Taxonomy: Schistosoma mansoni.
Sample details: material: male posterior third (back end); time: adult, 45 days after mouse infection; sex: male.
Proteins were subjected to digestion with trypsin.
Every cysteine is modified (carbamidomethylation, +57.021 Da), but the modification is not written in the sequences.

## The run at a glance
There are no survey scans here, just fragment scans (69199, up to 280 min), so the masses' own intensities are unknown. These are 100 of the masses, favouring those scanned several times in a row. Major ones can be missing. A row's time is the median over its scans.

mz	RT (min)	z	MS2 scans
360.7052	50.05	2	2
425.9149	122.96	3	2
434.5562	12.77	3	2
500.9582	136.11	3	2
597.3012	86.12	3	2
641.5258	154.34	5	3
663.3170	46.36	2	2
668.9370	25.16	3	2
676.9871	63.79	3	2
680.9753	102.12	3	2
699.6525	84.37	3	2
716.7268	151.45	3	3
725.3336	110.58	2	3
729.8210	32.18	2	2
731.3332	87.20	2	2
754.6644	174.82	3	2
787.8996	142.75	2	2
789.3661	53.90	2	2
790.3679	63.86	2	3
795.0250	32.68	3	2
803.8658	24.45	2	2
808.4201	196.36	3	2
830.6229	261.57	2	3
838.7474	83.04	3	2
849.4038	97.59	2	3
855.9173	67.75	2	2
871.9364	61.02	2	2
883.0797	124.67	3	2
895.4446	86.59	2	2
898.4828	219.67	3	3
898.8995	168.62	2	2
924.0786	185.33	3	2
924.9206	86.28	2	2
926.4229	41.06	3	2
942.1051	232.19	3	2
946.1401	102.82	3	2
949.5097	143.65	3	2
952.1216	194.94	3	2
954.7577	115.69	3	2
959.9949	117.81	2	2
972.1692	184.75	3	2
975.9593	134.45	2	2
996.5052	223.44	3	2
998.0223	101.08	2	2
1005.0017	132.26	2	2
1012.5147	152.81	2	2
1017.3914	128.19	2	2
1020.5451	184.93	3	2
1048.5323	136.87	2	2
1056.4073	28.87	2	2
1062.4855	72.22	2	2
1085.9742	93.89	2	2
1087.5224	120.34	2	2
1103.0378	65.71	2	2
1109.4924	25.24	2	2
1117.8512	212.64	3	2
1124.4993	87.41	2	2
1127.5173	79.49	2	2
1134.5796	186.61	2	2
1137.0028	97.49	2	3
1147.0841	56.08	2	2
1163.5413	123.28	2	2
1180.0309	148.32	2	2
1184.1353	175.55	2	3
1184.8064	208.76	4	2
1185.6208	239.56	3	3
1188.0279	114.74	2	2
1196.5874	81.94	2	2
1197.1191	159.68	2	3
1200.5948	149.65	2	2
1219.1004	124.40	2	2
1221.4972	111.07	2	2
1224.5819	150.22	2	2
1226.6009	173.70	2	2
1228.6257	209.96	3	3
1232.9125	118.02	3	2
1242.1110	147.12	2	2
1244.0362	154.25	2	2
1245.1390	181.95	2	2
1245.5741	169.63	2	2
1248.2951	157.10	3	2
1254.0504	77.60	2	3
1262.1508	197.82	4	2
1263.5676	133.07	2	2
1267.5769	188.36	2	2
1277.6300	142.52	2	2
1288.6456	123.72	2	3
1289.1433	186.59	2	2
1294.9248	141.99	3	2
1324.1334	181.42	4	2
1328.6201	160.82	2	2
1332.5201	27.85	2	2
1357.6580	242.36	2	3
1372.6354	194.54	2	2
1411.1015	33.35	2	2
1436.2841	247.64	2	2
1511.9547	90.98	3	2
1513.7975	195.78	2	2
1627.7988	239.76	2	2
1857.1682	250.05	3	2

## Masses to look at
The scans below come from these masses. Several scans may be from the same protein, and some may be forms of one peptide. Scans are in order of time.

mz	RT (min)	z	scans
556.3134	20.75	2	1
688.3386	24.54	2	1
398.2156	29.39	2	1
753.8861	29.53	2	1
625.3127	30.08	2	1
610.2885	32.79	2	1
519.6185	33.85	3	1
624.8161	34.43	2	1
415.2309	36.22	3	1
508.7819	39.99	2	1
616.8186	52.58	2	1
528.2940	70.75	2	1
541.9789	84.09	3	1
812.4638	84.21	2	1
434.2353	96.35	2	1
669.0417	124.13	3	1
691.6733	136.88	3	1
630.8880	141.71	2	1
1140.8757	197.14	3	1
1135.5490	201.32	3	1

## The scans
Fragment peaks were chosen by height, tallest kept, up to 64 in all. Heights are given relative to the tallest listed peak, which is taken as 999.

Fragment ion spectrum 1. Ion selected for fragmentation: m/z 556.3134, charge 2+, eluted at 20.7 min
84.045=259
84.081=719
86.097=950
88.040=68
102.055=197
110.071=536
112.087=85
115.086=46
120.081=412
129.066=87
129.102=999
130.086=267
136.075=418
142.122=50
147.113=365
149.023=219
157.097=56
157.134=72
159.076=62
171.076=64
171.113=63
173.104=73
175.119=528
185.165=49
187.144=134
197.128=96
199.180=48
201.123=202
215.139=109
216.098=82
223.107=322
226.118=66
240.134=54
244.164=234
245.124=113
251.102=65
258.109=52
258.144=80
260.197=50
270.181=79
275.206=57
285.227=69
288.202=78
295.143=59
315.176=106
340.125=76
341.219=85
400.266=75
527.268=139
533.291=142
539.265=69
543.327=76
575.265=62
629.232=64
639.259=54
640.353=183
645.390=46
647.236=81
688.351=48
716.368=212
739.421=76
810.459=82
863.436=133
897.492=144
Candidate sequences: {"LTSAVITHNR": 0.99}
From: Exocyst complex component sec6, 3 (A0A5K4FD83)
What each peak is:
84.045=259 <?>
84.081=719 <?>
86.097=950 <imm. L/I>
88.040=68 <?>
102.055=197 <?>
110.071=536 <imm. H>
112.087=85 <imm. R-NH3>
115.086=46 <?>
120.081=412 <?>
129.066=87 <?>
129.102=999 <?>
130.086=267 <?>
136.075=418 <?>
142.122=50 <?>
147.113=365 <?>
149.023=219 <?>
157.097=56 <?>
157.134=72 <?>
159.076=62 <?>
171.076=64 <?>
171.113=63 <?>
173.104=73 <?>
175.119=528 <y1>
185.165=49 <?>
187.144=134 <a2>
197.128=96 <b2-H2O>
199.180=48 <?>
201.123=202 <?>
215.139=109 <b2>
216.098=82 <?>
223.107=322 <?>
226.118=66 <?>
240.134=54 <SAV-H2O internal>
244.164=234 <?>
245.124=113 <?>
251.102=65 <?>
258.109=52 <?>
258.144=80 <SAV internal>
260.197=50 <?>
270.181=79 <?>
275.206=57 <?>
285.227=69 <?>
288.202=78 <?>
295.143=59 <?>
315.176=106 <?>
340.125=76 <?>
341.219=85 <?>
400.266=75 <?>
527.268=139 <y4>
533.291=142 <?>
539.265=69 <?>
543.327=76 <?>
575.265=62 <?>
629.232=64 <?>
639.259=54 <?>
640.353=183 <y5>
645.390=46 <?>
647.236=81 <?>
688.351=48 <?>
716.368=212 <?>
739.421=76 <y6>
810.459=82 <y7>
863.436=133 <?>
897.492=144 <y8>

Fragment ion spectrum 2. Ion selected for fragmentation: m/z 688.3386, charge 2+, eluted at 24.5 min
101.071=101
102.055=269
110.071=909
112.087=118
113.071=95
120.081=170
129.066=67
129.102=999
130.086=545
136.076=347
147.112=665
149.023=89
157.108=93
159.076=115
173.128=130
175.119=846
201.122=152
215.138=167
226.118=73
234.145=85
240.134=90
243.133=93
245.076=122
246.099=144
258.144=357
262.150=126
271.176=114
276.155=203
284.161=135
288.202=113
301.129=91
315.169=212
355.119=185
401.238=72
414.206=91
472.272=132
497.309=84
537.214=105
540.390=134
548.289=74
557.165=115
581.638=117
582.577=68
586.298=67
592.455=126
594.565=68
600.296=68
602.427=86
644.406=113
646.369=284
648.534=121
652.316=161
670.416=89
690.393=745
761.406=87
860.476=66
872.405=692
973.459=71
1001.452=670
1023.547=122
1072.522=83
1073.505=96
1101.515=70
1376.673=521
Candidate sequences: {"RAGELTEDEVEK": 0.90}
From: Small ribosomal subunit protein uS13 (G4VH28)
What each peak is:
101.071=101 <?>
102.055=269 <imm. E>
110.071=909 <?>
112.087=118 <imm. R-NH3>
113.071=95 <?>
120.081=170 <?>
129.066=67 <?>
129.102=999 <y1-H2O>
130.086=545 <y1-NH3>
136.076=347 <?>
147.112=665 <y1>
149.023=89 <?>
157.108=93 <?>
159.076=115 <?>
173.128=130 <?>
175.119=846 <?>
201.122=152 <?>
215.138=167 <?>
226.118=73 <?>
234.145=85 <?>
240.134=90 <?>
243.133=93 <?>
245.076=122 <?>
246.099=144 <?>
258.144=357 <y2-H2O>
262.150=126 <?>
271.176=114 <?>
276.155=203 <y2>
284.161=135 <?>
288.202=113 <?>
301.129=91 <?>
315.169=212 <?>
355.119=185 <?>
401.238=72 <?>
414.206=91 <b4>
472.272=132 <?>
497.309=84 <?>
537.214=105 <?>
540.390=134 <?>
548.289=74 <?>
557.165=115 <?>
581.638=117 <?>
582.577=68 <?>
586.298=67 <?>
592.455=126 <?>
594.565=68 <?>
600.296=68 <?>
602.427=86 <?>
644.406=113 <?>
646.369=284 <?>
648.534=121 <?>
652.316=161 <?>
670.416=89 <?>
690.393=745 <?>
761.406=87 <?>
860.476=66 <?>
872.405=692 <b8>
973.459=71 <a9>
1001.452=670 <b9>
1023.547=122 <?>
1072.522=83 <?>
1073.505=96 <y9-H2O>
1101.515=70 <?>
1376.673=521 <?>

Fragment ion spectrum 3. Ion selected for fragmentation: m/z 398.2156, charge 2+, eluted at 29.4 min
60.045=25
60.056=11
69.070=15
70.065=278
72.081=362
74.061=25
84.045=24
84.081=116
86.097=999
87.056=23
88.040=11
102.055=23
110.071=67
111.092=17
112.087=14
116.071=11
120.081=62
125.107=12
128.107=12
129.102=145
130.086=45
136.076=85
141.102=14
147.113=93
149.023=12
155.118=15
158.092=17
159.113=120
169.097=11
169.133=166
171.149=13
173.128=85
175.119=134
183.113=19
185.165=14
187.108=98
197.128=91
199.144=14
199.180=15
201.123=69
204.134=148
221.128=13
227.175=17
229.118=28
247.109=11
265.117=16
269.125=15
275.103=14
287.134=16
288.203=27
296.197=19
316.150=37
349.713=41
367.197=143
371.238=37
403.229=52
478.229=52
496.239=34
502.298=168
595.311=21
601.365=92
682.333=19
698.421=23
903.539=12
Candidate sequences: {"LSVEYGK": 0.95}
From: a variant or close relative of Tubulin alpha chain (sat1, Q26595)
What each peak is:
60.045=25 <imm. S>
60.056=11 <?>
69.070=15 <?>
70.065=278 <?>
72.081=362 <imm. V>
74.061=25 <?>
84.045=24 <imm. E-H2O>
84.081=116 <imm. K-NH3>
86.097=999 <imm. L/I>
87.056=23 <?>
88.040=11 <?>
102.055=23 <imm. E>
110.071=67 <?>
111.092=17 <?>
112.087=14 <?>
116.071=11 <?>
120.081=62 <?>
125.107=12 <?>
128.107=12 <?>
129.102=145 <y1-H2O>
130.086=45 <y1-NH3>
136.076=85 <imm. Y>
141.102=14 <?>
147.113=93 <y1>
149.023=12 <?>
155.118=15 <?>
158.092=17 <?>
159.113=120 <?>
169.097=11 <?>
169.133=166 <?>
171.149=13 <?>
173.128=85 <a2>
175.119=134 <?>
183.113=19 <b2-H2O>
185.165=14 <?>
187.108=98 <y2-NH3>
197.128=91 <?>
199.144=14 <?>
199.180=15 <?>
201.123=69 <b2>
204.134=148 <y2>
221.128=13 <?>
227.175=17 <?>
229.118=28 <VE internal>
247.109=11 <?>
265.117=16 <?>
269.125=15 <?>
275.103=14 <?>
287.134=16 <?>
288.203=27 <?>
296.197=19 <?>
316.150=37 <SVE internal>
349.713=41 <?>
367.197=143 <y3>
371.238=37 <?>
403.229=52 <?>
478.229=52 <y4-H2O>
496.239=34 <y4>
502.298=168 <?>
595.311=21 <y5>
601.365=92 <?>
682.333=19 <y6>
698.421=23 <?>
903.539=12 <?>

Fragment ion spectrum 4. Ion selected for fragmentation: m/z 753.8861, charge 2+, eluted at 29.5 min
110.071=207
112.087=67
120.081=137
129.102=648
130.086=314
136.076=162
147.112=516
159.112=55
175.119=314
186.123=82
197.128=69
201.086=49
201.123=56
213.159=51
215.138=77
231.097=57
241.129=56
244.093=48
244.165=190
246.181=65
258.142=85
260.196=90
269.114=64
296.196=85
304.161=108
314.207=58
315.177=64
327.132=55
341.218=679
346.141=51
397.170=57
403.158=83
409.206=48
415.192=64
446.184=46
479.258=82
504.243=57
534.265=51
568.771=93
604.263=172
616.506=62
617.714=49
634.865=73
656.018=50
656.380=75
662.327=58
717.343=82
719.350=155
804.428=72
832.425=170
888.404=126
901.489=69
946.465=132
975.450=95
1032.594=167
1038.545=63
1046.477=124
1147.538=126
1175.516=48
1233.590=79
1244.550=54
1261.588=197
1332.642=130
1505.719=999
Candidate sequences: {"TRFEQGINSNNVK": 0.99}
From: Putative cortactin (A0A3Q0KVC0)
What each peak is:
110.071=207 <?>
112.087=67 <imm. R-NH3>
120.081=137 <imm. F>
129.102=648 <y1-H2O>
130.086=314 <y1-NH3>
136.076=162 <?>
147.112=516 <y1>
159.112=55 <?>
175.119=314 <?>
186.123=82 <?>
197.128=69 <?>
201.086=49 <?>
201.123=56 <?>
213.159=51 <?>
215.138=77 <?>
231.097=57 <?>
241.129=56 <b2-NH3>
244.093=48 <?>
244.165=190 <?>
246.181=65 <y2>
258.142=85 <?>
260.196=90 <?>
269.114=64 <?>
296.196=85 <?>
304.161=108 <?>
314.207=58 <?>
315.177=64 <?>
327.132=55 <?>
341.218=679 <?>
346.141=51 <?>
397.170=57 <?>
403.158=83 <?>
409.206=48 <?>
415.192=64 <SNNV internal>
446.184=46 <?>
479.258=82 <?>
504.243=57 <?>
534.265=51 <b4>
568.771=93 <?>
604.263=172 <?>
616.506=62 <?>
617.714=49 <?>
634.865=73 <?>
656.018=50 <?>
656.380=75 <?>
662.327=58 <b5>
717.343=82 <?>
719.350=155 <b6>
804.428=72 <a7>
832.425=170 <b7>
888.404=126 <?>
901.489=69 <?>
946.465=132 <b8>
975.450=95 <?>
1032.594=167 <?>
1038.545=63 <?>
1046.477=124 <?>
1147.538=126 <b10>
1175.516=48 <?>
1233.590=79 <a11>
1244.550=54 <b11-NH3>
1261.588=197 <b11>
1332.642=130 <?>
1505.719=999 <?>

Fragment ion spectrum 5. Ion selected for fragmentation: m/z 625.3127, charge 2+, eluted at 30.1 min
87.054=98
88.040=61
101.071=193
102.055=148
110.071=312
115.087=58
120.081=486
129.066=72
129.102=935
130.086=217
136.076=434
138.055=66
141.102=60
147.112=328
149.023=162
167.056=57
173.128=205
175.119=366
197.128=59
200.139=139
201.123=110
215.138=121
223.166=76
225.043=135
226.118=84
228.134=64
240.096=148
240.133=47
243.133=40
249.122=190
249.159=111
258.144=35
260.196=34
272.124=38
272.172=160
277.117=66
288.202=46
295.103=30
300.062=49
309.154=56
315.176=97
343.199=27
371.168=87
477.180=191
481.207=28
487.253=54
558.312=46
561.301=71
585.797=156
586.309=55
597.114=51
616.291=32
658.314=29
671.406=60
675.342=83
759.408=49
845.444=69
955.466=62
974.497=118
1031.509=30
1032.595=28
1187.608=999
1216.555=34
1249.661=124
Candidate sequences: {"FEQGINSNNVK": 0.99}
From: Putative cortactin (A0A3Q0KVC0)
What each peak is:
87.054=98 <imm. N>
88.040=61 <?>
101.071=193 <imm. Q>
102.055=148 <imm. E>
110.071=312 <?>
115.087=58 <?>
120.081=486 <imm. F>
129.066=72 <?>
129.102=935 <y1-H2O>
130.086=217 <y1-NH3>
136.076=434 <?>
138.055=66 <?>
141.102=60 <?>
147.112=328 <y1>
149.023=162 <?>
167.056=57 <?>
173.128=205 <?>
175.119=366 <?>
197.128=59 <?>
200.139=139 <?>
201.123=110 <?>
215.138=121 <?>
223.166=76 <?>
225.043=135 <?>
226.118=84 <?>
228.134=64 <?>
240.096=148 <?>
240.133=47 <?>
243.133=40 <?>
249.122=190 <a2>
249.159=111 <?>
258.144=35 <?>
260.196=34 <?>
272.124=38 <?>
272.172=160 <?>
277.117=66 <b2>
288.202=46 <?>
295.103=30 <?>
300.062=49 <?>
309.154=56 <?>
315.176=97 <?>
343.199=27 <y3-NH3>
371.168=87 <?>
477.180=191 <?>
481.207=28 <?>
487.253=54 <y9²⁺>
558.312=46 <?>
561.301=71 <y5>
585.797=156 <?>
586.309=55 <?>
597.114=51 <?>
616.291=32 <?>
658.314=29 <y6-NH3>
671.406=60 <?>
675.342=83 <y6>
759.408=49 <?>
845.444=69 <y8>
955.466=62 <?>
974.497=118 <?>
1031.509=30 <?>
1032.595=28 <?>
1187.608=999 <?>
1216.555=34 <?>
1249.661=124 <?>

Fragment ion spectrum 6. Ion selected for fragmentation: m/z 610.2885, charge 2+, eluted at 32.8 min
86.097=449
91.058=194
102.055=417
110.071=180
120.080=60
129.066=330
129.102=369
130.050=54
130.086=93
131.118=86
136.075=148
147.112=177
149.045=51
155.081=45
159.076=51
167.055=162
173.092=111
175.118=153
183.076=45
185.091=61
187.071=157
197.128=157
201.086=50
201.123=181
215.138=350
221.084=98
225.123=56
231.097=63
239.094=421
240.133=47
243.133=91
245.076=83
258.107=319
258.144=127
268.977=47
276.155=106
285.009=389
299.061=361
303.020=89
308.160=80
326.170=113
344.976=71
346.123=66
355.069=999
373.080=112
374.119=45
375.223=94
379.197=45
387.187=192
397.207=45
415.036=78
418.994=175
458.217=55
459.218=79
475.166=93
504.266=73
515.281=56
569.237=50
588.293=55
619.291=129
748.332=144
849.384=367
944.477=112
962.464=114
Compared with scan 2, this peptide measures about 156.10 Da lighter. The peaks in common include that scan's y1 and y2. Shifted by that mass: that scan's b4 to 258.107 (b3 here).
Candidate sequences: {"AGELTEDEVEK": 0.99}
From: Small ribosomal subunit protein uS13 (G4VH28)
What each peak is:
86.097=449 <imm. L/I>
91.058=194 <?>
102.055=417 <imm. E>
110.071=180 <?>
120.080=60 <?>
129.066=330 <b2>
129.102=369 <y1-H2O>
130.050=54 <?>
130.086=93 <y1-NH3>
131.118=86 <?>
136.075=148 <?>
147.112=177 <y1>
149.045=51 <?>
155.081=45 <?>
159.076=51 <?>
167.055=162 <?>
173.092=111 <?>
175.118=153 <?>
183.076=45 <?>
185.091=61 <?>
187.071=157 <?>
197.128=157 <?>
201.086=50 <?>
201.123=181 <?>
215.138=350 <?>
221.084=98 <?>
225.123=56 <?>
231.097=63 <?>
239.094=421 <?>
240.133=47 <?>
243.133=91 <?>
245.076=83 <?>
258.107=319 <b3>
258.144=127 <y2-H2O>
268.977=47 <?>
276.155=106 <y2>
285.009=389 <?>
299.061=361 <?>
303.020=89 <?>
308.160=80 <?>
326.170=113 <?>
344.976=71 <?>
346.123=66 <TED internal>
355.069=999 <?>
373.080=112 <?>
374.119=45 <EDE internal>
375.223=94 <y3>
379.197=45 <?>
387.187=192 <?>
397.207=45 <?>
415.036=78 <?>
418.994=175 <?>
458.217=55 <?>
459.218=79 <?>
475.166=93 <TEDE internal>
504.266=73 <y4>
515.281=56 <?>
569.237=50 <?>
588.293=55 <?>
619.291=129 <y5>
748.332=144 <y6>
849.384=367 <y7>
944.477=112 <?>
962.464=114 <y8>

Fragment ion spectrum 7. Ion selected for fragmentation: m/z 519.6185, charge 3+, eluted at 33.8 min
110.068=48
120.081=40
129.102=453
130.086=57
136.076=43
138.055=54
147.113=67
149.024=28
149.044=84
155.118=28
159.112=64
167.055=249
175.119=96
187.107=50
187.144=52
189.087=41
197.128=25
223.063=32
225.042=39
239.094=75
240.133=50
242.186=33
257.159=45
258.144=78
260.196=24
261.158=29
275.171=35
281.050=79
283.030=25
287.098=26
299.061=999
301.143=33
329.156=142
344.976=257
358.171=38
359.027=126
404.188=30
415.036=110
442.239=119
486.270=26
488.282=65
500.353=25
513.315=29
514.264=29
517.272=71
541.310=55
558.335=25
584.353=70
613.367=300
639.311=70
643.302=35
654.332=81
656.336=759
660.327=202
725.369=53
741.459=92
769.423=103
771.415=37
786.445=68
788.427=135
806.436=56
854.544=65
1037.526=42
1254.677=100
Candidate sequences: {"RGDIVDIKGDGGVQK": 0.99}
From: Large ribosomal subunit protein eL21 (G4VEA9)
What each peak is:
110.068=48 <?>
120.081=40 <?>
129.102=453 <y1-H2O>
130.086=57 <y1-NH3>
136.076=43 <?>
138.055=54 <?>
147.113=67 <y1>
149.024=28 <?>
149.044=84 <?>
155.118=28 <?>
159.112=64 <?>
167.055=249 <?>
175.119=96 <?>
187.107=50 <?>
187.144=52 <?>
189.087=41 <?>
197.128=25 <?>
223.063=32 <?>
225.042=39 <?>
239.094=75 <?>
240.133=50 <?>
242.186=33 <?>
257.159=45 <y2-H2O>
258.144=78 <y2-NH3>
260.196=24 <?>
261.158=29 <?>
275.171=35 <y2>
281.050=79 <?>
283.030=25 <?>
287.098=26 <GDGG internal>
299.061=999 <?>
301.143=33 <?>
329.156=142 <b3>
344.976=257 <?>
358.171=38 <KGDG internal>
359.027=126 <?>
404.188=30 <?>
415.036=110 <?>
442.239=119 <b4>
486.270=26 <?>
488.282=65 <y5>
500.353=25 <?>
513.315=29 <a5>
514.264=29 <?>
517.272=71 <?>
541.310=55 <b5>
558.335=25 <?>
584.353=70 <?>
613.367=300 <?>
639.311=70 <b6-NH3>
643.302=35 <y7-NH3>
654.332=81 <?>
656.336=759 <b6>
660.327=202 <y7>
725.369=53 <?>
741.459=92 <?>
769.423=103 <b7>
771.415=37 <?>
786.445=68 <?>
788.427=135 <y8>
806.436=56 <?>
854.544=65 <?>
1037.526=42 <?>
1254.677=100 <?>

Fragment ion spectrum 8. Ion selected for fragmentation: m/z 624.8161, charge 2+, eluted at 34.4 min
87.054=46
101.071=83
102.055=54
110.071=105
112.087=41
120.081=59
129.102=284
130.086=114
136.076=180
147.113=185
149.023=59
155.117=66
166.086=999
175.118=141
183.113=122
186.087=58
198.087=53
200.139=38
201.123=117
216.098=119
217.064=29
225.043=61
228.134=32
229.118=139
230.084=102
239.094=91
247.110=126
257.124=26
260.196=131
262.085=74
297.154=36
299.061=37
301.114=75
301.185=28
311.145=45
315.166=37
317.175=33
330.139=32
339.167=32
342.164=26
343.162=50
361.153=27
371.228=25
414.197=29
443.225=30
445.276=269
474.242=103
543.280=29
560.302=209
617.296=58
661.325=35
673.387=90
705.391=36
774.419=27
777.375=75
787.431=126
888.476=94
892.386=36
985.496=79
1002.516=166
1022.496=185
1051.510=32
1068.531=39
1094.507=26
Candidate sequences: {"VM[+15.9949]NTNIDGQLK": 0.99}
From: Small ribosomal subunit protein uS13 (G4VH28)
What each peak is:
87.054=46 <imm. N>
101.071=83 <imm. Q>
102.055=54 <?>
110.071=105 <?>
112.087=41 <?>
120.081=59 <?>
129.102=284 <y1-H2O>
130.086=114 <y1-NH3>
136.076=180 <?>
147.113=185 <y1>
149.023=59 <?>
155.117=66 <?>
166.086=999 <?>
175.118=141 <?>
183.113=122 <b2-CH4SO>
186.087=58 <?>
198.087=53 <?>
200.139=38 <?>
201.123=117 <?>
216.098=119 <?>
217.064=29 <?>
225.043=61 <?>
228.134=32 <?>
229.118=139 <?>
230.084=102 <?>
239.094=91 <?>
247.110=126 <b2>
257.124=26 <?>
260.196=131 <y2>
262.085=74 <?>
297.154=36 <b3-CH4SO>
299.061=37 <?>
301.114=75 <DGQ internal>
301.185=28 <?>
311.145=45 <?>
315.166=37 <?>
317.175=33 <?>
330.139=32 <NTN internal>
339.167=32 <?>
342.164=26 <?>
343.162=50 <NID internal>
361.153=27 <b3>
371.228=25 <y3-NH3>
414.197=29 <IDGQ internal>
443.225=30 <NTNI internal>
445.276=269 <y4>
474.242=103 <?>
543.280=29 <y5-NH3>
560.302=209 <y5>
617.296=58 <?>
661.325=35 <?>
673.387=90 <y6>
705.391=36 <?>
774.419=27 <?>
777.375=75 <?>
787.431=126 <y7>
888.476=94 <y8>
892.386=36 <?>
985.496=79 <y9-NH3>
1002.516=166 <y9>
1022.496=185 <?>
1051.510=32 <?>
1068.531=39 <?>
1094.507=26 <?>

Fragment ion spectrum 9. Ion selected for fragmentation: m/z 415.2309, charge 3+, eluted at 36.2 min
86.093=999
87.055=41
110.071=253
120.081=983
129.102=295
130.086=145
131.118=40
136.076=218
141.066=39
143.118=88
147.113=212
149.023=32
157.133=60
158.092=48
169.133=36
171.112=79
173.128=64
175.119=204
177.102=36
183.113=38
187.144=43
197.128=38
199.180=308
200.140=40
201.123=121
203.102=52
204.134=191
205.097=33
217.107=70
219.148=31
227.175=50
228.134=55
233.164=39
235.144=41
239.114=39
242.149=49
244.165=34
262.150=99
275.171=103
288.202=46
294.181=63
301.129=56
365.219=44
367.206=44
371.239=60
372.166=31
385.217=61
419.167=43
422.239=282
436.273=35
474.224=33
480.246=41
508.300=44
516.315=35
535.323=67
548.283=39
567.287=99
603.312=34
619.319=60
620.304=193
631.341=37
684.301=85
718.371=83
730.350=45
Candidate sequences: {"VALQNVAYHTK": 0.99}
From: Transmembrane protein 33 (G4VEZ9)
What each peak is:
86.093=999 <?>
87.055=41 <imm. N>
110.071=253 <imm. H>
120.081=983 <?>
129.102=295 <y1-H2O>
130.086=145 <y1-NH3>
131.118=40 <?>
136.076=218 <imm. Y>
141.066=39 <?>
143.118=88 <a2>
147.113=212 <y1>
149.023=32 <?>
157.133=60 <?>
158.092=48 <?>
169.133=36 <?>
171.112=79 <b2>
173.128=64 <?>
175.119=204 <?>
177.102=36 <?>
183.113=38 <?>
187.144=43 <?>
197.128=38 <?>
199.180=308 <?>
200.140=40 <?>
201.123=121 <?>
203.102=52 <?>
204.134=191 <?>
205.097=33 <?>
217.107=70 <?>
219.148=31 <?>
227.175=50 <?>
228.134=55 <?>
233.164=39 <?>
235.144=41 <?>
239.114=39 <?>
242.149=49 <?>
244.165=34 <?>
262.150=99 <?>
275.171=103 <?>
288.202=46 <?>
294.181=63 <?>
301.129=56 <?>
365.219=44 <?>
367.206=44 <y3-H2O>
371.239=60 <?>
372.166=31 <?>
385.217=61 <y3>
419.167=43 <?>
422.239=282 <?>
436.273=35 <?>
474.224=33 <?>
480.246=41 <?>
508.300=44 <?>
516.315=35 <?>
535.323=67 <?>
548.283=39 <y4>
567.287=99 <?>
603.312=34 <?>
619.319=60 <y5>
620.304=193 <?>
631.341=37 <?>
684.301=85 <?>
718.371=83 <?>
730.350=45 <?>

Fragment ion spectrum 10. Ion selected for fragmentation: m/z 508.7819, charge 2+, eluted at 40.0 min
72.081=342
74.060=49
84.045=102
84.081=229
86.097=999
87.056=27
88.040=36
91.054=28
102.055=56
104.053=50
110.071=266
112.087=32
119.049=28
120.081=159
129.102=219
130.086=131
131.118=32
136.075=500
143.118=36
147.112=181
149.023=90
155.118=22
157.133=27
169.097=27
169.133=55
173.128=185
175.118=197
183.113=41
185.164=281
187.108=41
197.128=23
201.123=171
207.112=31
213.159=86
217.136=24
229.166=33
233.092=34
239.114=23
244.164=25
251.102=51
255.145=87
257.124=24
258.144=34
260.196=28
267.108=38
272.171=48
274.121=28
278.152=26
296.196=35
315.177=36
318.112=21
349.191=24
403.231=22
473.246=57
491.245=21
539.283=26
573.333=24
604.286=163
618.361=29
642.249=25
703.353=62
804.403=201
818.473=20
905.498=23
Candidate sequences: {"LVTVMSNPR": 0.99}
From: Small ribosomal subunit protein uS13 (G4VH28)
What each peak is:
72.081=342 <imm. V>
74.060=49 <imm. T>
84.045=102 <?>
84.081=229 <?>
86.097=999 <imm. L/I>
87.056=27 <imm. N>
88.040=36 <?>
91.054=28 <?>
102.055=56 <?>
104.053=50 <imm. M>
110.071=266 <?>
112.087=32 <imm. R-NH3>
119.049=28 <?>
120.081=159 <?>
129.102=219 <?>
130.086=131 <?>
131.118=32 <?>
136.075=500 <?>
143.118=36 <?>
147.112=181 <?>
149.023=90 <?>
155.118=22 <?>
157.133=27 <?>
169.097=27 <?>
169.133=55 <?>
173.128=185 <VT-CO internal>
175.118=197 <y1>
183.113=41 <VT-H2O internal>
185.164=281 <a2>
187.108=41 <?>
197.128=23 <?>
201.123=171 <VT internal>
207.112=31 <?>
213.159=86 <b2>
217.136=24 <?>
229.166=33 <?>
233.092=34 <?>
239.114=23 <?>
244.164=25 <?>
251.102=51 <?>
255.145=87 <y2-NH3>
257.124=24 <?>
258.144=34 <?>
260.196=28 <?>
267.108=38 <?>
272.171=48 <y2>
274.121=28 <?>
278.152=26 <?>
296.196=35 <b3-H2O>
315.177=36 <?>
318.112=21 <?>
349.191=24 <?>
403.231=22 <?>
473.246=57 <y4>
491.245=21 <?>
539.283=26 <?>
573.333=24 <?>
604.286=163 <y5>
618.361=29 <?>
642.249=25 <?>
703.353=62 <y6>
804.403=201 <y7>
818.473=20 <?>
905.498=23 <?>

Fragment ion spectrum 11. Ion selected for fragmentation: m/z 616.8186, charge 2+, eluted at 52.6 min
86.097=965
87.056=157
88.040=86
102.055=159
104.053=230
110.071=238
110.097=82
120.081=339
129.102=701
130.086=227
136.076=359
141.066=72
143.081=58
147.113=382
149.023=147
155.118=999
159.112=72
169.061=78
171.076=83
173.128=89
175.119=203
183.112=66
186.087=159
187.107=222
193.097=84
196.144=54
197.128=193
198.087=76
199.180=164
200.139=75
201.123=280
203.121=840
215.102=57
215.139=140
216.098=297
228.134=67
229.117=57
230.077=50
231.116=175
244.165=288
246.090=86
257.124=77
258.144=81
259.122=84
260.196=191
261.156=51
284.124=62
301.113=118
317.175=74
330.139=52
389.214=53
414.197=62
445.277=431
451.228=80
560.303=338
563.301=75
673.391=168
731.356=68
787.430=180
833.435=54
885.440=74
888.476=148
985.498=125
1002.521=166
Against scan 8, the neutral mass is about 16.00 Da lighter. The peaks in common include scan 8's y1, y2, y4, y5, y6, y7, y8 and y9. Moved by the same mass: scan 8's b2 to 231.116.
Candidate sequences: {"VMNTNIDGQLK": 0.99}
From: Small ribosomal subunit protein uS13 (G4VH28)
What each peak is:
86.097=965 <imm. L/I>
87.056=157 <imm. N>
88.040=86 <imm. D>
102.055=159 <?>
104.053=230 <imm. M>
110.071=238 <?>
110.097=82 <?>
120.081=339 <?>
129.102=701 <y1-H2O>
130.086=227 <y1-NH3>
136.076=359 <?>
141.066=72 <?>
143.081=58 <?>
147.113=382 <y1>
149.023=147 <?>
155.118=999 <?>
159.112=72 <?>
169.061=78 <?>
171.076=83 <?>
173.128=89 <?>
175.119=203 <?>
183.112=66 <?>
186.087=159 <?>
187.107=222 <?>
193.097=84 <?>
196.144=54 <?>
197.128=193 <?>
198.087=76 <?>
199.180=164 <?>
200.139=75 <?>
201.123=280 <?>
203.121=840 <a2>
215.102=57 <?>
215.139=140 <?>
216.098=297 <?>
228.134=67 <?>
229.117=57 <?>
230.077=50 <?>
231.116=175 <b2>
244.165=288 <?>
246.090=86 <?>
257.124=77 <?>
258.144=81 <?>
259.122=84 <?>
260.196=191 <y2>
261.156=51 <?>
284.124=62 <?>
301.113=118 <DGQ internal>
317.175=74 <?>
330.139=52 <NTN internal>
389.214=53 <?>
414.197=62 <IDGQ internal>
445.277=431 <y4>
451.228=80 <?>
560.303=338 <y5>
563.301=75 <?>
673.391=168 <y6>
731.356=68 <?>
787.430=180 <y7>
833.435=54 <?>
885.440=74 <?>
888.476=148 <y8>
985.498=125 <y9-NH3>
1002.521=166 <y9>

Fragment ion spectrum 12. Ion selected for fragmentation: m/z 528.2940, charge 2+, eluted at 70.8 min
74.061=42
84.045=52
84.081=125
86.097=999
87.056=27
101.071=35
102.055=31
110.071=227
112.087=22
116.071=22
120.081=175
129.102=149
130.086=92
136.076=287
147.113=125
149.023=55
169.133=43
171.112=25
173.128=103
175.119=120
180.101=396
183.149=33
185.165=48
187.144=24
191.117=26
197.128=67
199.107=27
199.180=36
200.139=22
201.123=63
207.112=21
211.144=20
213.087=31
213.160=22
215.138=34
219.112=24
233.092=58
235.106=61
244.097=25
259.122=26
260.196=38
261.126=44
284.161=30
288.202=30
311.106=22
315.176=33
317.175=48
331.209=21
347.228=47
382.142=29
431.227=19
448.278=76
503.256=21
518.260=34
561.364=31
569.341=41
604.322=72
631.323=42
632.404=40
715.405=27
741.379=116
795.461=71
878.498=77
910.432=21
Candidate sequences: {"IM[+15.9949]YAITSIK": 0.99}
From: Small ribosomal subunit protein uS13 (G4VH28)
What each peak is:
74.061=42 <imm. T>
84.045=52 <?>
84.081=125 <imm. K-NH3>
86.097=999 <imm. L/I>
87.056=27 <?>
101.071=35 <?>
102.055=31 <?>
110.071=227 <?>
112.087=22 <?>
116.071=22 <?>
120.081=175 <?>
129.102=149 <y1-H2O>
130.086=92 <y1-NH3>
136.076=287 <imm. Y>
147.113=125 <y1>
149.023=55 <?>
169.133=43 <?>
171.112=25 <?>
173.128=103 <?>
175.119=120 <?>
180.101=396 <?>
183.149=33 <?>
185.165=48 <?>
187.144=24 <?>
191.117=26 <?>
197.128=67 <b2-CH4SO>
199.107=27 <?>
199.180=36 <?>
200.139=22 <?>
201.123=63 <?>
207.112=21 <?>
211.144=20 <?>
213.087=31 <?>
213.160=22 <?>
215.138=34 <?>
219.112=24 <?>
233.092=58 <?>
235.106=61 <?>
244.097=25 <?>
259.122=26 <?>
260.196=38 <y2>
261.126=44 <b2>
284.161=30 <?>
288.202=30 <?>
311.106=22 <?>
315.176=33 <?>
317.175=48 <?>
331.209=21 <?>
347.228=47 <y3>
382.142=29 <M[+15.9949]YA internal>
431.227=19 <b4-CH4SO>
448.278=76 <y4>
503.256=21 <?>
518.260=34 <?>
561.364=31 <y5>
569.341=41 <?>
604.322=72 <?>
631.323=42 <?>
632.404=40 <y6>
715.405=27 <?>
741.379=116 <?>
795.461=71 <y7>
878.498=77 <y8-CH4SO>
910.432=21 <?>

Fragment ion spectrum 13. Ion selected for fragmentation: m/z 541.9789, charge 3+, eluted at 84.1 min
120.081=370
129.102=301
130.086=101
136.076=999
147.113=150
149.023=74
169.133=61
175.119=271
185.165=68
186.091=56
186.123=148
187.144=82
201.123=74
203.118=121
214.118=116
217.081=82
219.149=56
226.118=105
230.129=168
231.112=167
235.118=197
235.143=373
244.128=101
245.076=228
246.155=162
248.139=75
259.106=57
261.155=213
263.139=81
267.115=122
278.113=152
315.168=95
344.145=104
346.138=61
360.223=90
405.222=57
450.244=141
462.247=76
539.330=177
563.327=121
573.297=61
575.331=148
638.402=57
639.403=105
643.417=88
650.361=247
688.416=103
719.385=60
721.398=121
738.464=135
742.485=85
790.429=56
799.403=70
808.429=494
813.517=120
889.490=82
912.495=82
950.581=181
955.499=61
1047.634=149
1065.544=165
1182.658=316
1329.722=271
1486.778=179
Candidate sequences: {"VYNVTPHAVGIIVNK": 0.99}
From: Large ribosomal subunit protein eL21 (G4VEA9)
What each peak is:
120.081=370 <?>
129.102=301 <y1-H2O>
130.086=101 <y1-NH3>
136.076=999 <imm. Y>
147.113=150 <y1>
149.023=74 <?>
169.133=61 <?>
175.119=271 <?>
185.165=68 <?>
186.091=56 <?>
186.123=148 <?>
187.144=82 <?>
201.123=74 <?>
203.118=121 <?>
214.118=116 <?>
217.081=82 <?>
219.149=56 <?>
226.118=105 <?>
230.129=168 <?>
231.112=167 <?>
235.118=197 <?>
235.143=373 <a2>
244.128=101 <y2-NH3>
245.076=228 <?>
246.155=162 <?>
248.139=75 <?>
259.106=57 <?>
261.155=213 <y2>
263.139=81 <b2>
267.115=122 <?>
278.113=152 <?>
315.168=95 <NVT internal>
344.145=104 <?>
346.138=61 <?>
360.223=90 <y3>
405.222=57 <PHAV internal>
450.244=141 <?>
462.247=76 <PHAVG internal>
539.330=177 <?>
563.327=121 <?>
573.297=61 <?>
575.331=148 <PHAVGI internal>
638.402=57 <?>
639.403=105 <?>
643.417=88 <y6>
650.361=247 <?>
688.416=103 <?>
719.385=60 <?>
721.398=121 <?>
738.464=135 <?>
742.485=85 <y7>
790.429=56 <?>
799.403=70 <?>
808.429=494 <?>
813.517=120 <y8>
889.490=82 <?>
912.495=82 <?>
950.581=181 <y9>
955.499=61 <?>
1047.634=149 <y10>
1065.544=165 <?>
1182.658=316 <?>
1329.722=271 <?>
1486.778=179 <?>

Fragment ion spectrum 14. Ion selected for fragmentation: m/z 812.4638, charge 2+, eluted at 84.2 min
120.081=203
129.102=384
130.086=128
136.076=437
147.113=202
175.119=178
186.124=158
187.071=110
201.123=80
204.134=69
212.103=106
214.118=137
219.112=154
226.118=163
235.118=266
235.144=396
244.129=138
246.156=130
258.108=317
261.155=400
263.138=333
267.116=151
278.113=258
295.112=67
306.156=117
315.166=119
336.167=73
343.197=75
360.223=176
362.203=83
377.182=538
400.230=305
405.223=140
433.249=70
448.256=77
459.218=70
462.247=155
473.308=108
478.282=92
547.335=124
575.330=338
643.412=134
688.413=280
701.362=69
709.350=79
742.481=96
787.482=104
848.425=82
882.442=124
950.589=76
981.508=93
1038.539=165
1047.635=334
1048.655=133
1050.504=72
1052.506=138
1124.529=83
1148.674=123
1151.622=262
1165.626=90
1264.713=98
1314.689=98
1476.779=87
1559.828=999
Same neutral mass as scan 13, in a different charge state and at about the same time. The peaks in common include scan 13's b2, y1, y2, y3, y6, y7, y9 and y10.
Candidate sequences: {"VYNVTPHAVGIIVNK": 0.99}
From: Large ribosomal subunit protein eL21 (G4VEA9)
What each peak is:
120.081=203 <?>
129.102=384 <y1-H2O>
130.086=128 <y1-NH3>
136.076=437 <imm. Y>
147.113=202 <y1>
175.119=178 <?>
186.124=158 <?>
187.071=110 <?>
201.123=80 <?>
204.134=69 <?>
212.103=106 <?>
214.118=137 <?>
219.112=154 <?>
226.118=163 <?>
235.118=266 <?>
235.144=396 <a2>
244.129=138 <y2-NH3>
246.156=130 <?>
258.108=317 <?>
261.155=400 <y2>
263.138=333 <b2>
267.116=151 <?>
278.113=258 <?>
295.112=67 <?>
306.156=117 <PHA internal>
315.166=119 <NVT internal>
336.167=73 <TPH internal>
343.197=75 <y3-NH3>
360.223=176 <y3>
362.203=83 <?>
377.182=538 <b3>
400.230=305 <?>
405.223=140 <PHAV internal>
433.249=70 <?>
448.256=77 <?>
459.218=70 <b4-NH3>
462.247=155 <PHAVG internal>
473.308=108 <y4>
478.282=92 <?>
547.335=124 <?>
575.330=338 <PHAVGI internal>
643.412=134 <y6>
688.413=280 <?>
701.362=69 <?>
709.350=79 <?>
742.481=96 <y7>
787.482=104 <?>
848.425=82 <?>
882.442=124 <b8>
950.589=76 <y9>
981.508=93 <b9>
1038.539=165 <b10>
1047.635=334 <y10>
1048.655=133 <?>
1050.504=72 <?>
1052.506=138 <?>
1124.529=83 <?>
1148.674=123 <y11>
1151.622=262 <b11>
1165.626=90 <?>
1264.713=98 <b12>
1314.689=98 <?>
1476.779=87 <?>
1559.828=999 <?>
Probably co-isolated: ADALQAGASQFEASAGK (2+, m/z 811.39): b2 187.071, y2 204.134, b3 258.108, y4 362.203, y7 709.350, y11 1052.506

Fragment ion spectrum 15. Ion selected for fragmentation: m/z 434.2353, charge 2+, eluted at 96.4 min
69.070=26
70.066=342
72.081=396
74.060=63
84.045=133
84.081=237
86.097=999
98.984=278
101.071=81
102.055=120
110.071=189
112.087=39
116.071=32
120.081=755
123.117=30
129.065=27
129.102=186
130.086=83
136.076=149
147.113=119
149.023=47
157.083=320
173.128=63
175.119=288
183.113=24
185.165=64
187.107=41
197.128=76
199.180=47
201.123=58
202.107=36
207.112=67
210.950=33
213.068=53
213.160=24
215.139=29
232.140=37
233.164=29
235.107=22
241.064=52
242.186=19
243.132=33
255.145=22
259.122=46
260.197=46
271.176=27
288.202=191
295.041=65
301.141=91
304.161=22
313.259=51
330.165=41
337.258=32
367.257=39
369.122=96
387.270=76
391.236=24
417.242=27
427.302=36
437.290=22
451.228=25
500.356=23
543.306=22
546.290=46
Candidate sequences: {"FSIEMLK": 0.45, "anything else": 0.55}
From: PRKCA-binding protein (A0A3Q0KM64), if the peptide is right
What each peak is:
69.070=26 <?>
70.066=342 <?>
72.081=396 <?>
74.060=63 <?>
84.045=133 <imm. E-H2O>
84.081=237 <imm. K-NH3>
86.097=999 <imm. L/I>
98.984=278 <?>
101.071=81 <?>
102.055=120 <imm. E>
110.071=189 <?>
112.087=39 <?>
116.071=32 <?>
120.081=755 <imm. F>
123.117=30 <?>
129.065=27 <?>
129.102=186 <y1-H2O>
130.086=83 <y1-NH3>
136.076=149 <?>
147.113=119 <y1>
149.023=47 <?>
157.083=320 <?>
173.128=63 <?>
175.119=288 <?>
183.113=24 <?>
185.165=64 <?>
187.107=41 <?>
197.128=76 <?>
199.180=47 <?>
201.123=58 <?>
202.107=36 <?>
207.112=67 <a2>
210.950=33 <?>
213.068=53 <?>
213.160=24 <?>
215.139=29 <?>
232.140=37 <?>
233.164=29 <?>
235.107=22 <b2>
241.064=52 <?>
242.186=19 <y2-H2O>
243.132=33 <?>
255.145=22 <?>
259.122=46 <?>
260.197=46 <y2>
271.176=27 <?>
288.202=191 <?>
295.041=65 <?>
301.141=91 <?>
304.161=22 <?>
313.259=51 <?>
330.165=41 <SIE internal>
337.258=32 <?>
367.257=39 <?>
369.122=96 <?>
387.270=76 <?>
391.236=24 <y3>
417.242=27 <?>
427.302=36 <?>
437.290=22 <?>
451.228=25 <?>
500.356=23 <?>
543.306=22 <?>
546.290=46 <?>

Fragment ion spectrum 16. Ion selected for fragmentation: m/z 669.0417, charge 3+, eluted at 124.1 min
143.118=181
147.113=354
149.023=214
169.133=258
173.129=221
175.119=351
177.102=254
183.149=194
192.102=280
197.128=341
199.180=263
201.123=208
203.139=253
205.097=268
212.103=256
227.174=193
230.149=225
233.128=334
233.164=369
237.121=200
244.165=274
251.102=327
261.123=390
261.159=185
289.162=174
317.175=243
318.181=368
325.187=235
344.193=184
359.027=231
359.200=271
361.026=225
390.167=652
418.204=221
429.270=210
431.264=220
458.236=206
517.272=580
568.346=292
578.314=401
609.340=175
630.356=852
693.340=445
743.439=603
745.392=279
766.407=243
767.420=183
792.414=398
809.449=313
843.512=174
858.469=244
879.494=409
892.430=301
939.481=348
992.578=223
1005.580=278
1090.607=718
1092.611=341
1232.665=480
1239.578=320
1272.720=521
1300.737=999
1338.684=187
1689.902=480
Candidate sequences: {"TKNNPVVTVHPLPYELIA": 0.90}
From: Large ribosomal subunit protein eL21 (G4VEA9)
What each peak is:
143.118=181 <?>
147.113=354 <?>
149.023=214 <?>
169.133=258 <?>
173.129=221 <?>
175.119=351 <?>
177.102=254 <?>
183.149=194 <?>
192.102=280 <?>
197.128=341 <?>
199.180=263 <?>
201.123=208 <?>
203.139=253 <y2>
205.097=268 <?>
212.103=256 <?>
227.174=193 <?>
230.149=225 <b2>
233.128=334 <?>
233.164=369 <?>
237.121=200 <?>
244.165=274 <?>
251.102=327 <?>
261.123=390 <?>
261.159=185 <?>
289.162=174 <?>
317.175=243 <?>
318.181=368 <?>
325.187=235 <?>
344.193=184 <b3>
359.027=231 <?>
359.200=271 <?>
361.026=225 <?>
390.167=652 <?>
418.204=221 <?>
429.270=210 <?>
431.264=220 <?>
458.236=206 <b4>
517.272=580 <?>
568.346=292 <?>
578.314=401 <?>
609.340=175 <?>
630.356=852 <?>
693.340=445 <?>
743.439=603 <?>
745.392=279 <?>
766.407=243 <?>
767.420=183 <?>
792.414=398 <?>
809.449=313 <?>
843.512=174 <?>
858.469=244 <?>
879.494=409 <?>
892.430=301 <?>
939.481=348 <?>
992.578=223 <?>
1005.580=278 <?>
1090.607=718 <b10>
1092.611=341 <?>
1232.665=480 <?>
1239.578=320 <?>
1272.720=521 <?>
1300.737=999 <b12>
1338.684=187 <?>
1689.902=480 <b15>

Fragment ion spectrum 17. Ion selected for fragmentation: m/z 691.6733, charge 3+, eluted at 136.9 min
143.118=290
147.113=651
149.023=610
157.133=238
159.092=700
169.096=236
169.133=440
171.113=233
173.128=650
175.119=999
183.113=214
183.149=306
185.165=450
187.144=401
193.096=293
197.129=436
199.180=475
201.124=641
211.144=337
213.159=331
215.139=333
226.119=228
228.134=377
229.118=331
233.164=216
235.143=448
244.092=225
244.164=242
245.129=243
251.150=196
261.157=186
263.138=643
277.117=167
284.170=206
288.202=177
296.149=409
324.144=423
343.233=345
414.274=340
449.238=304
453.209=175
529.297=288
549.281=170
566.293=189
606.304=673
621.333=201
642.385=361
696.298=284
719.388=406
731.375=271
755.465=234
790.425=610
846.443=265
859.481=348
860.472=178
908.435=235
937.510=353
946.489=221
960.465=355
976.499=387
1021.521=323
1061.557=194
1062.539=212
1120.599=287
Candidate sequences: unknown

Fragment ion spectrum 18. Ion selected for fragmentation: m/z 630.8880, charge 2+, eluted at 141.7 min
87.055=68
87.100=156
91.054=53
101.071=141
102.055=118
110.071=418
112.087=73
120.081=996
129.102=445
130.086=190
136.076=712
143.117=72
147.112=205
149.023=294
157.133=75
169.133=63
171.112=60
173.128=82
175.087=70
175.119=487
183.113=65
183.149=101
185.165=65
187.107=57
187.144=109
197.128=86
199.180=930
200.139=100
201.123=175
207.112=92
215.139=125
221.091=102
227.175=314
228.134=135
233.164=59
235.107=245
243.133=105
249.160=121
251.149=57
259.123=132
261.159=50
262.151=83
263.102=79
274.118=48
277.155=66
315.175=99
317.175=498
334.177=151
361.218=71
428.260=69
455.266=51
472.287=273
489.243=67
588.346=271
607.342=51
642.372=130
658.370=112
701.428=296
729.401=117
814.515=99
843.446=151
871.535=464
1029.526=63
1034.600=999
Candidate sequences: {"IIYGLINIVSR": 0.99}
From: Transmembrane protein 33 (G4VEZ9)
What each peak is:
87.055=68 <imm. N>
87.100=156 <?>
91.054=53 <?>
101.071=141 <?>
102.055=118 <?>
110.071=418 <?>
112.087=73 <imm. R-NH3>
120.081=996 <?>
129.102=445 <?>
130.086=190 <?>
136.076=712 <imm. Y>
143.117=72 <?>
147.112=205 <?>
149.023=294 <?>
157.133=75 <?>
169.133=63 <?>
171.112=60 <?>
173.128=82 <?>
175.087=70 <?>
175.119=487 <y1>
183.113=65 <?>
183.149=101 <?>
185.165=65 <?>
187.107=57 <?>
187.144=109 <?>
197.128=86 <?>
199.180=930 <a2>
200.139=100 <?>
201.123=175 <?>
207.112=92 <?>
215.139=125 <?>
221.091=102 <?>
227.175=314 <b2>
228.134=135 <?>
233.164=59 <?>
235.107=245 <?>
243.133=105 <?>
249.160=121 <?>
251.149=57 <?>
259.123=132 <?>
261.159=50 <?>
262.151=83 <y2>
263.102=79 <?>
274.118=48 <?>
277.155=66 <?>
315.175=99 <?>
317.175=498 <?>
334.177=151 <IYG internal>
361.218=71 <y3>
428.260=69 <?>
455.266=51 <?>
472.287=273 <?>
489.243=67 <?>
588.346=271 <y5>
607.342=51 <?>
642.372=130 <?>
658.370=112 <?>
701.428=296 <y6>
729.401=117 <?>
814.515=99 <y7>
843.446=151 <?>
871.535=464 <y8>
1029.526=63 <?>
1034.600=999 <y9>

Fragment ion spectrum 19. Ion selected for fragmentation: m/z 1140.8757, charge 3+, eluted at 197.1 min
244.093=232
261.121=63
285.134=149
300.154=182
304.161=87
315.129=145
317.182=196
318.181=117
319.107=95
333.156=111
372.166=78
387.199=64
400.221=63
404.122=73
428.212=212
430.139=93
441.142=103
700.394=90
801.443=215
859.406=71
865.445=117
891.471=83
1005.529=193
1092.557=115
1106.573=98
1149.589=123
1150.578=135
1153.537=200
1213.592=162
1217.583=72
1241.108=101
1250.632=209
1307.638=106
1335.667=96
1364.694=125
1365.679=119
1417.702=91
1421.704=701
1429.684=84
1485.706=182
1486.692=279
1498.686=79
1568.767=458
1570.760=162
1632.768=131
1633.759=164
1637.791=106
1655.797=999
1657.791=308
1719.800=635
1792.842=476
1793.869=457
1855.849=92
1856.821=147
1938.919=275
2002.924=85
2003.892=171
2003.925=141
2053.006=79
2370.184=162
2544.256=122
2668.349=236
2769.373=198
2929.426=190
Candidate sequences: {"LADQCTGLQGFLLFHSFGGGTGSGFTSLLM[+15.9949]ER": 0.45, "LADQCTGLQGFLIFHSFGGGTGSGFTSLLM[+15.9949]ER": 0.45}
The sequence fits with Ile and with Leu.
From: Tubulin alpha chain (sat1, Q26595)
What each peak is under the best match:
244.093=232 <?>
261.121=63 <?>
285.134=149 <?>
300.154=182 <b3>
304.161=87 <y2>
315.129=145 <?>
317.182=196 <?>
318.181=117 <?>
319.107=95 <?>
333.156=111 <?>
372.166=78 <?>
387.199=64 <y3-CH4SO>
400.221=63 <a4>
404.122=73 <?>
428.212=212 <b4>
430.139=93 <?>
441.142=103 <?>
700.394=90 <y6-CH4SO>
801.443=215 <y7-CH4SO>
859.406=71 <b8>
865.445=117 <y7>
891.471=83 <?>
1005.529=193 <?>
1092.557=115 <?>
1106.573=98 <?>
1149.589=123 <y11-CH4SO>
1150.578=135 <?>
1153.537=200 <?>
1213.592=162 <y11>
1217.583=72 <y23²⁺>
1241.108=101 <?>
1250.632=209 <y12-CH4SO>
1307.638=106 <?>
1335.667=96 <?>
1364.694=125 <?>
1365.679=119 <?>
1417.702=91 <b13>
1421.704=701 <y15-CH4SO>
1429.684=84 <?>
1485.706=182 <y15>
1486.692=279 <?>
1498.686=79 <?>
1568.767=458 <y16-CH4SO>
1570.760=162 <?>
1632.768=131 <y16>
1633.759=164 <y16 13C>
1637.791=106 <?>
1655.797=999 <y17-CH4SO>
1657.791=308 <?>
1719.800=635 <y17>
1792.842=476 <?>
1793.869=457 <?>
1855.849=92 <?>
1856.821=147 <?>
1938.919=275 <?>
2002.924=85 <?>
2003.892=171 <?>
2003.925=141 <y19>
2053.006=79 <y20-CH4SO>
2370.184=162 <y23-CH4SO>
2544.256=122 <y24-H2O>
2668.349=236 <y26-CH4SO>
2769.373=198 <?>
2929.426=190 <y28-CH4SO>

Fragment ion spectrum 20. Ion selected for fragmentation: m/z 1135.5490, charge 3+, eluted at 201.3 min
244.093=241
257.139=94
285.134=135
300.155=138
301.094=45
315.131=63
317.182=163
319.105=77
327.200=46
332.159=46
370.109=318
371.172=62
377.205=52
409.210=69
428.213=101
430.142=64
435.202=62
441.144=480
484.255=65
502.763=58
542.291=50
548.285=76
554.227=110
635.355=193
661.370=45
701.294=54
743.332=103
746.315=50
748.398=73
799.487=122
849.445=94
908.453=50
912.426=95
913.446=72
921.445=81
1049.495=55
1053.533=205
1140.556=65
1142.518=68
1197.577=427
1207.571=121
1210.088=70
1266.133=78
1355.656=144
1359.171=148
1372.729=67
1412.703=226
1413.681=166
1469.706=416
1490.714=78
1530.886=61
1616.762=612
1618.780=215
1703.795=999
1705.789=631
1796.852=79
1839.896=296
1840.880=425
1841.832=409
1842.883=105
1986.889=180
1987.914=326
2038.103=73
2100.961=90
Candidate sequences: {"LADQCTGLQGFLLFHSFGGGTGSGFTSLLMER": 0.50, "LADQCTGLQGFLIFHSFGGGTGSGFTSLLMER": 0.50}
The sequence fits with Ile and with Leu.
From: Tubulin alpha chain (sat1, Q26595)
What each peak is under the best match:
244.093=241 <DQ internal>
257.139=94 <FH-CO internal>
285.134=135 <FH internal>
300.155=138 <b3>
301.094=45 <CTG-H2O internal>
315.131=63 <ADQ internal>
317.182=163 <?>
319.105=77 <CTG internal>
327.200=46 <?>
332.159=46 <?>
370.109=318 <?>
371.172=62 <?>
377.205=52 <?>
409.210=69 <?>
428.213=101 <b4>
430.142=64 <?>
435.202=62 <y3>
441.144=480 <?>
484.255=65 <?>
502.763=58 <?>
542.291=50 <?>
548.285=76 <y4>
554.227=110 <?>
635.355=193 <?>
661.370=45 <y5>
701.294=54 <?>
743.332=103 <?>
746.315=50 <b7>
748.398=73 <y6>
799.487=122 <?>
849.445=94 <y7>
908.453=50 <?>
912.426=95 <y18-NH3²⁺>
913.446=72 <?>
921.445=81 <?>
1049.495=55 <?>
1053.533=205 <y9>
1140.556=65 <y10>
1142.518=68 <?>
1197.577=427 <y11>
1207.571=121 <?>
1210.088=70 <?>
1266.133=78 <?>
1355.656=144 <y13>
1359.171=148 <?>
1372.729=67 <?>
1412.703=226 <y14>
1413.681=166 <?>
1469.706=416 <y15>
1490.714=78 <?>
1530.886=61 <?>
1616.762=612 <y16>
1618.780=215 <?>
1703.795=999 <y17>
1705.789=631 <?>
1796.852=79 <?>
1839.896=296 <?>
1840.880=425 <y18>
1841.832=409 <?>
1842.883=105 <?>
1986.889=180 <?>
1987.914=326 <y19>
2038.103=73 <?>
2100.961=90 <?>

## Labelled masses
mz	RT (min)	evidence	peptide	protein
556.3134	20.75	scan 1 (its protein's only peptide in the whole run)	LTSAVITHNR	Exocyst complex component sec6, 3 (A0A5K4FD83) (rests on one peptide)
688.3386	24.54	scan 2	RAGELTEDEVEK	Small ribosomal subunit protein uS13 (G4VH28)
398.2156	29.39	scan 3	LSVEYGK	a variant or close relative of sat1
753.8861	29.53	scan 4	TRFEQGINSNNVK	Putative cortactin (A0A3Q0KVC0)
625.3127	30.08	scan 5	FEQGINSNNVK	Putative cortactin (A0A3Q0KVC0)
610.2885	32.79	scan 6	AGELTEDEVEK	Small ribosomal subunit protein uS13 (G4VH28)
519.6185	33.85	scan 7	RGDIVDIKGDGGVQK	Large ribosomal subunit protein eL21 (G4VEA9)
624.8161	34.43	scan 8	VM[+15.9949]NTNIDGQLK	Small ribosomal subunit protein uS13 (G4VH28)
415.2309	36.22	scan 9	VALQNVAYHTK	Transmembrane protein 33 (G4VEZ9)
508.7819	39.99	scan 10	LVTVMSNPR	Small ribosomal subunit protein uS13 (G4VH28)
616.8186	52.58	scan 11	VMNTNIDGQLK	Small ribosomal subunit protein uS13 (G4VH28)
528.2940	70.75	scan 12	IM[+15.9949]YAITSIK	Small ribosomal subunit protein uS13 (G4VH28)
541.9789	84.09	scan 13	VYNVTPHAVGIIVNK	Large ribosomal subunit protein eL21 (G4VEA9)
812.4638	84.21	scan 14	VYNVTPHAVGIIVNK	Large ribosomal subunit protein eL21 (G4VEA9)
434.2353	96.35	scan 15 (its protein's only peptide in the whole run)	FSIEMLK (only a guess)	PRKCA-binding protein (A0A3Q0KM64), if the peptide is right (rests on one peptide)
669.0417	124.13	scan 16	TKNNPVVTVHPLPYELIA	Large ribosomal subunit protein eL21 (G4VEA9)
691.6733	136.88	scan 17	unassigned	-
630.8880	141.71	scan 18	IIYGLINIVSR	Transmembrane protein 33 (G4VEZ9)
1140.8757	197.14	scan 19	LADQCTGLQGFLLFHSFGGGTGSGFTSLLM[+15.9949]ER (I or L uncertain)	sat1
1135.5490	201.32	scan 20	LADQCTGLQGFLLFHSFGGGTGSGFTSLLMER (I or L uncertain)	sat1

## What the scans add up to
- Scans 2, 6, 8, 10, 11 and 12: 5 peptides of Small ribosomal subunit protein uS13 (G4VH28). These scans cover residues 15-34 and 55-75 of its 152 residues.
- Scans 3, 19 and 20: 2 peptides of Tubulin alpha chain (sat1, Q26595) or of its close relatives.
- Scans 4 and 5: 2 peptides of Putative cortactin (A0A3Q0KVC0). These scans cover residues 228-240 of its 458 residues.
- Scans 7, 13, 14 and 16: 3 peptides of Large ribosomal subunit protein eL21 (G4VEA9). These scans cover residues 36-50, 64-78 and 143-160 of its 160 residues.
- Scans 9 and 18: 2 peptides of Transmembrane protein 33 (G4VEZ9). These scans cover residues 242-252 and 260-270 of its 279 residues.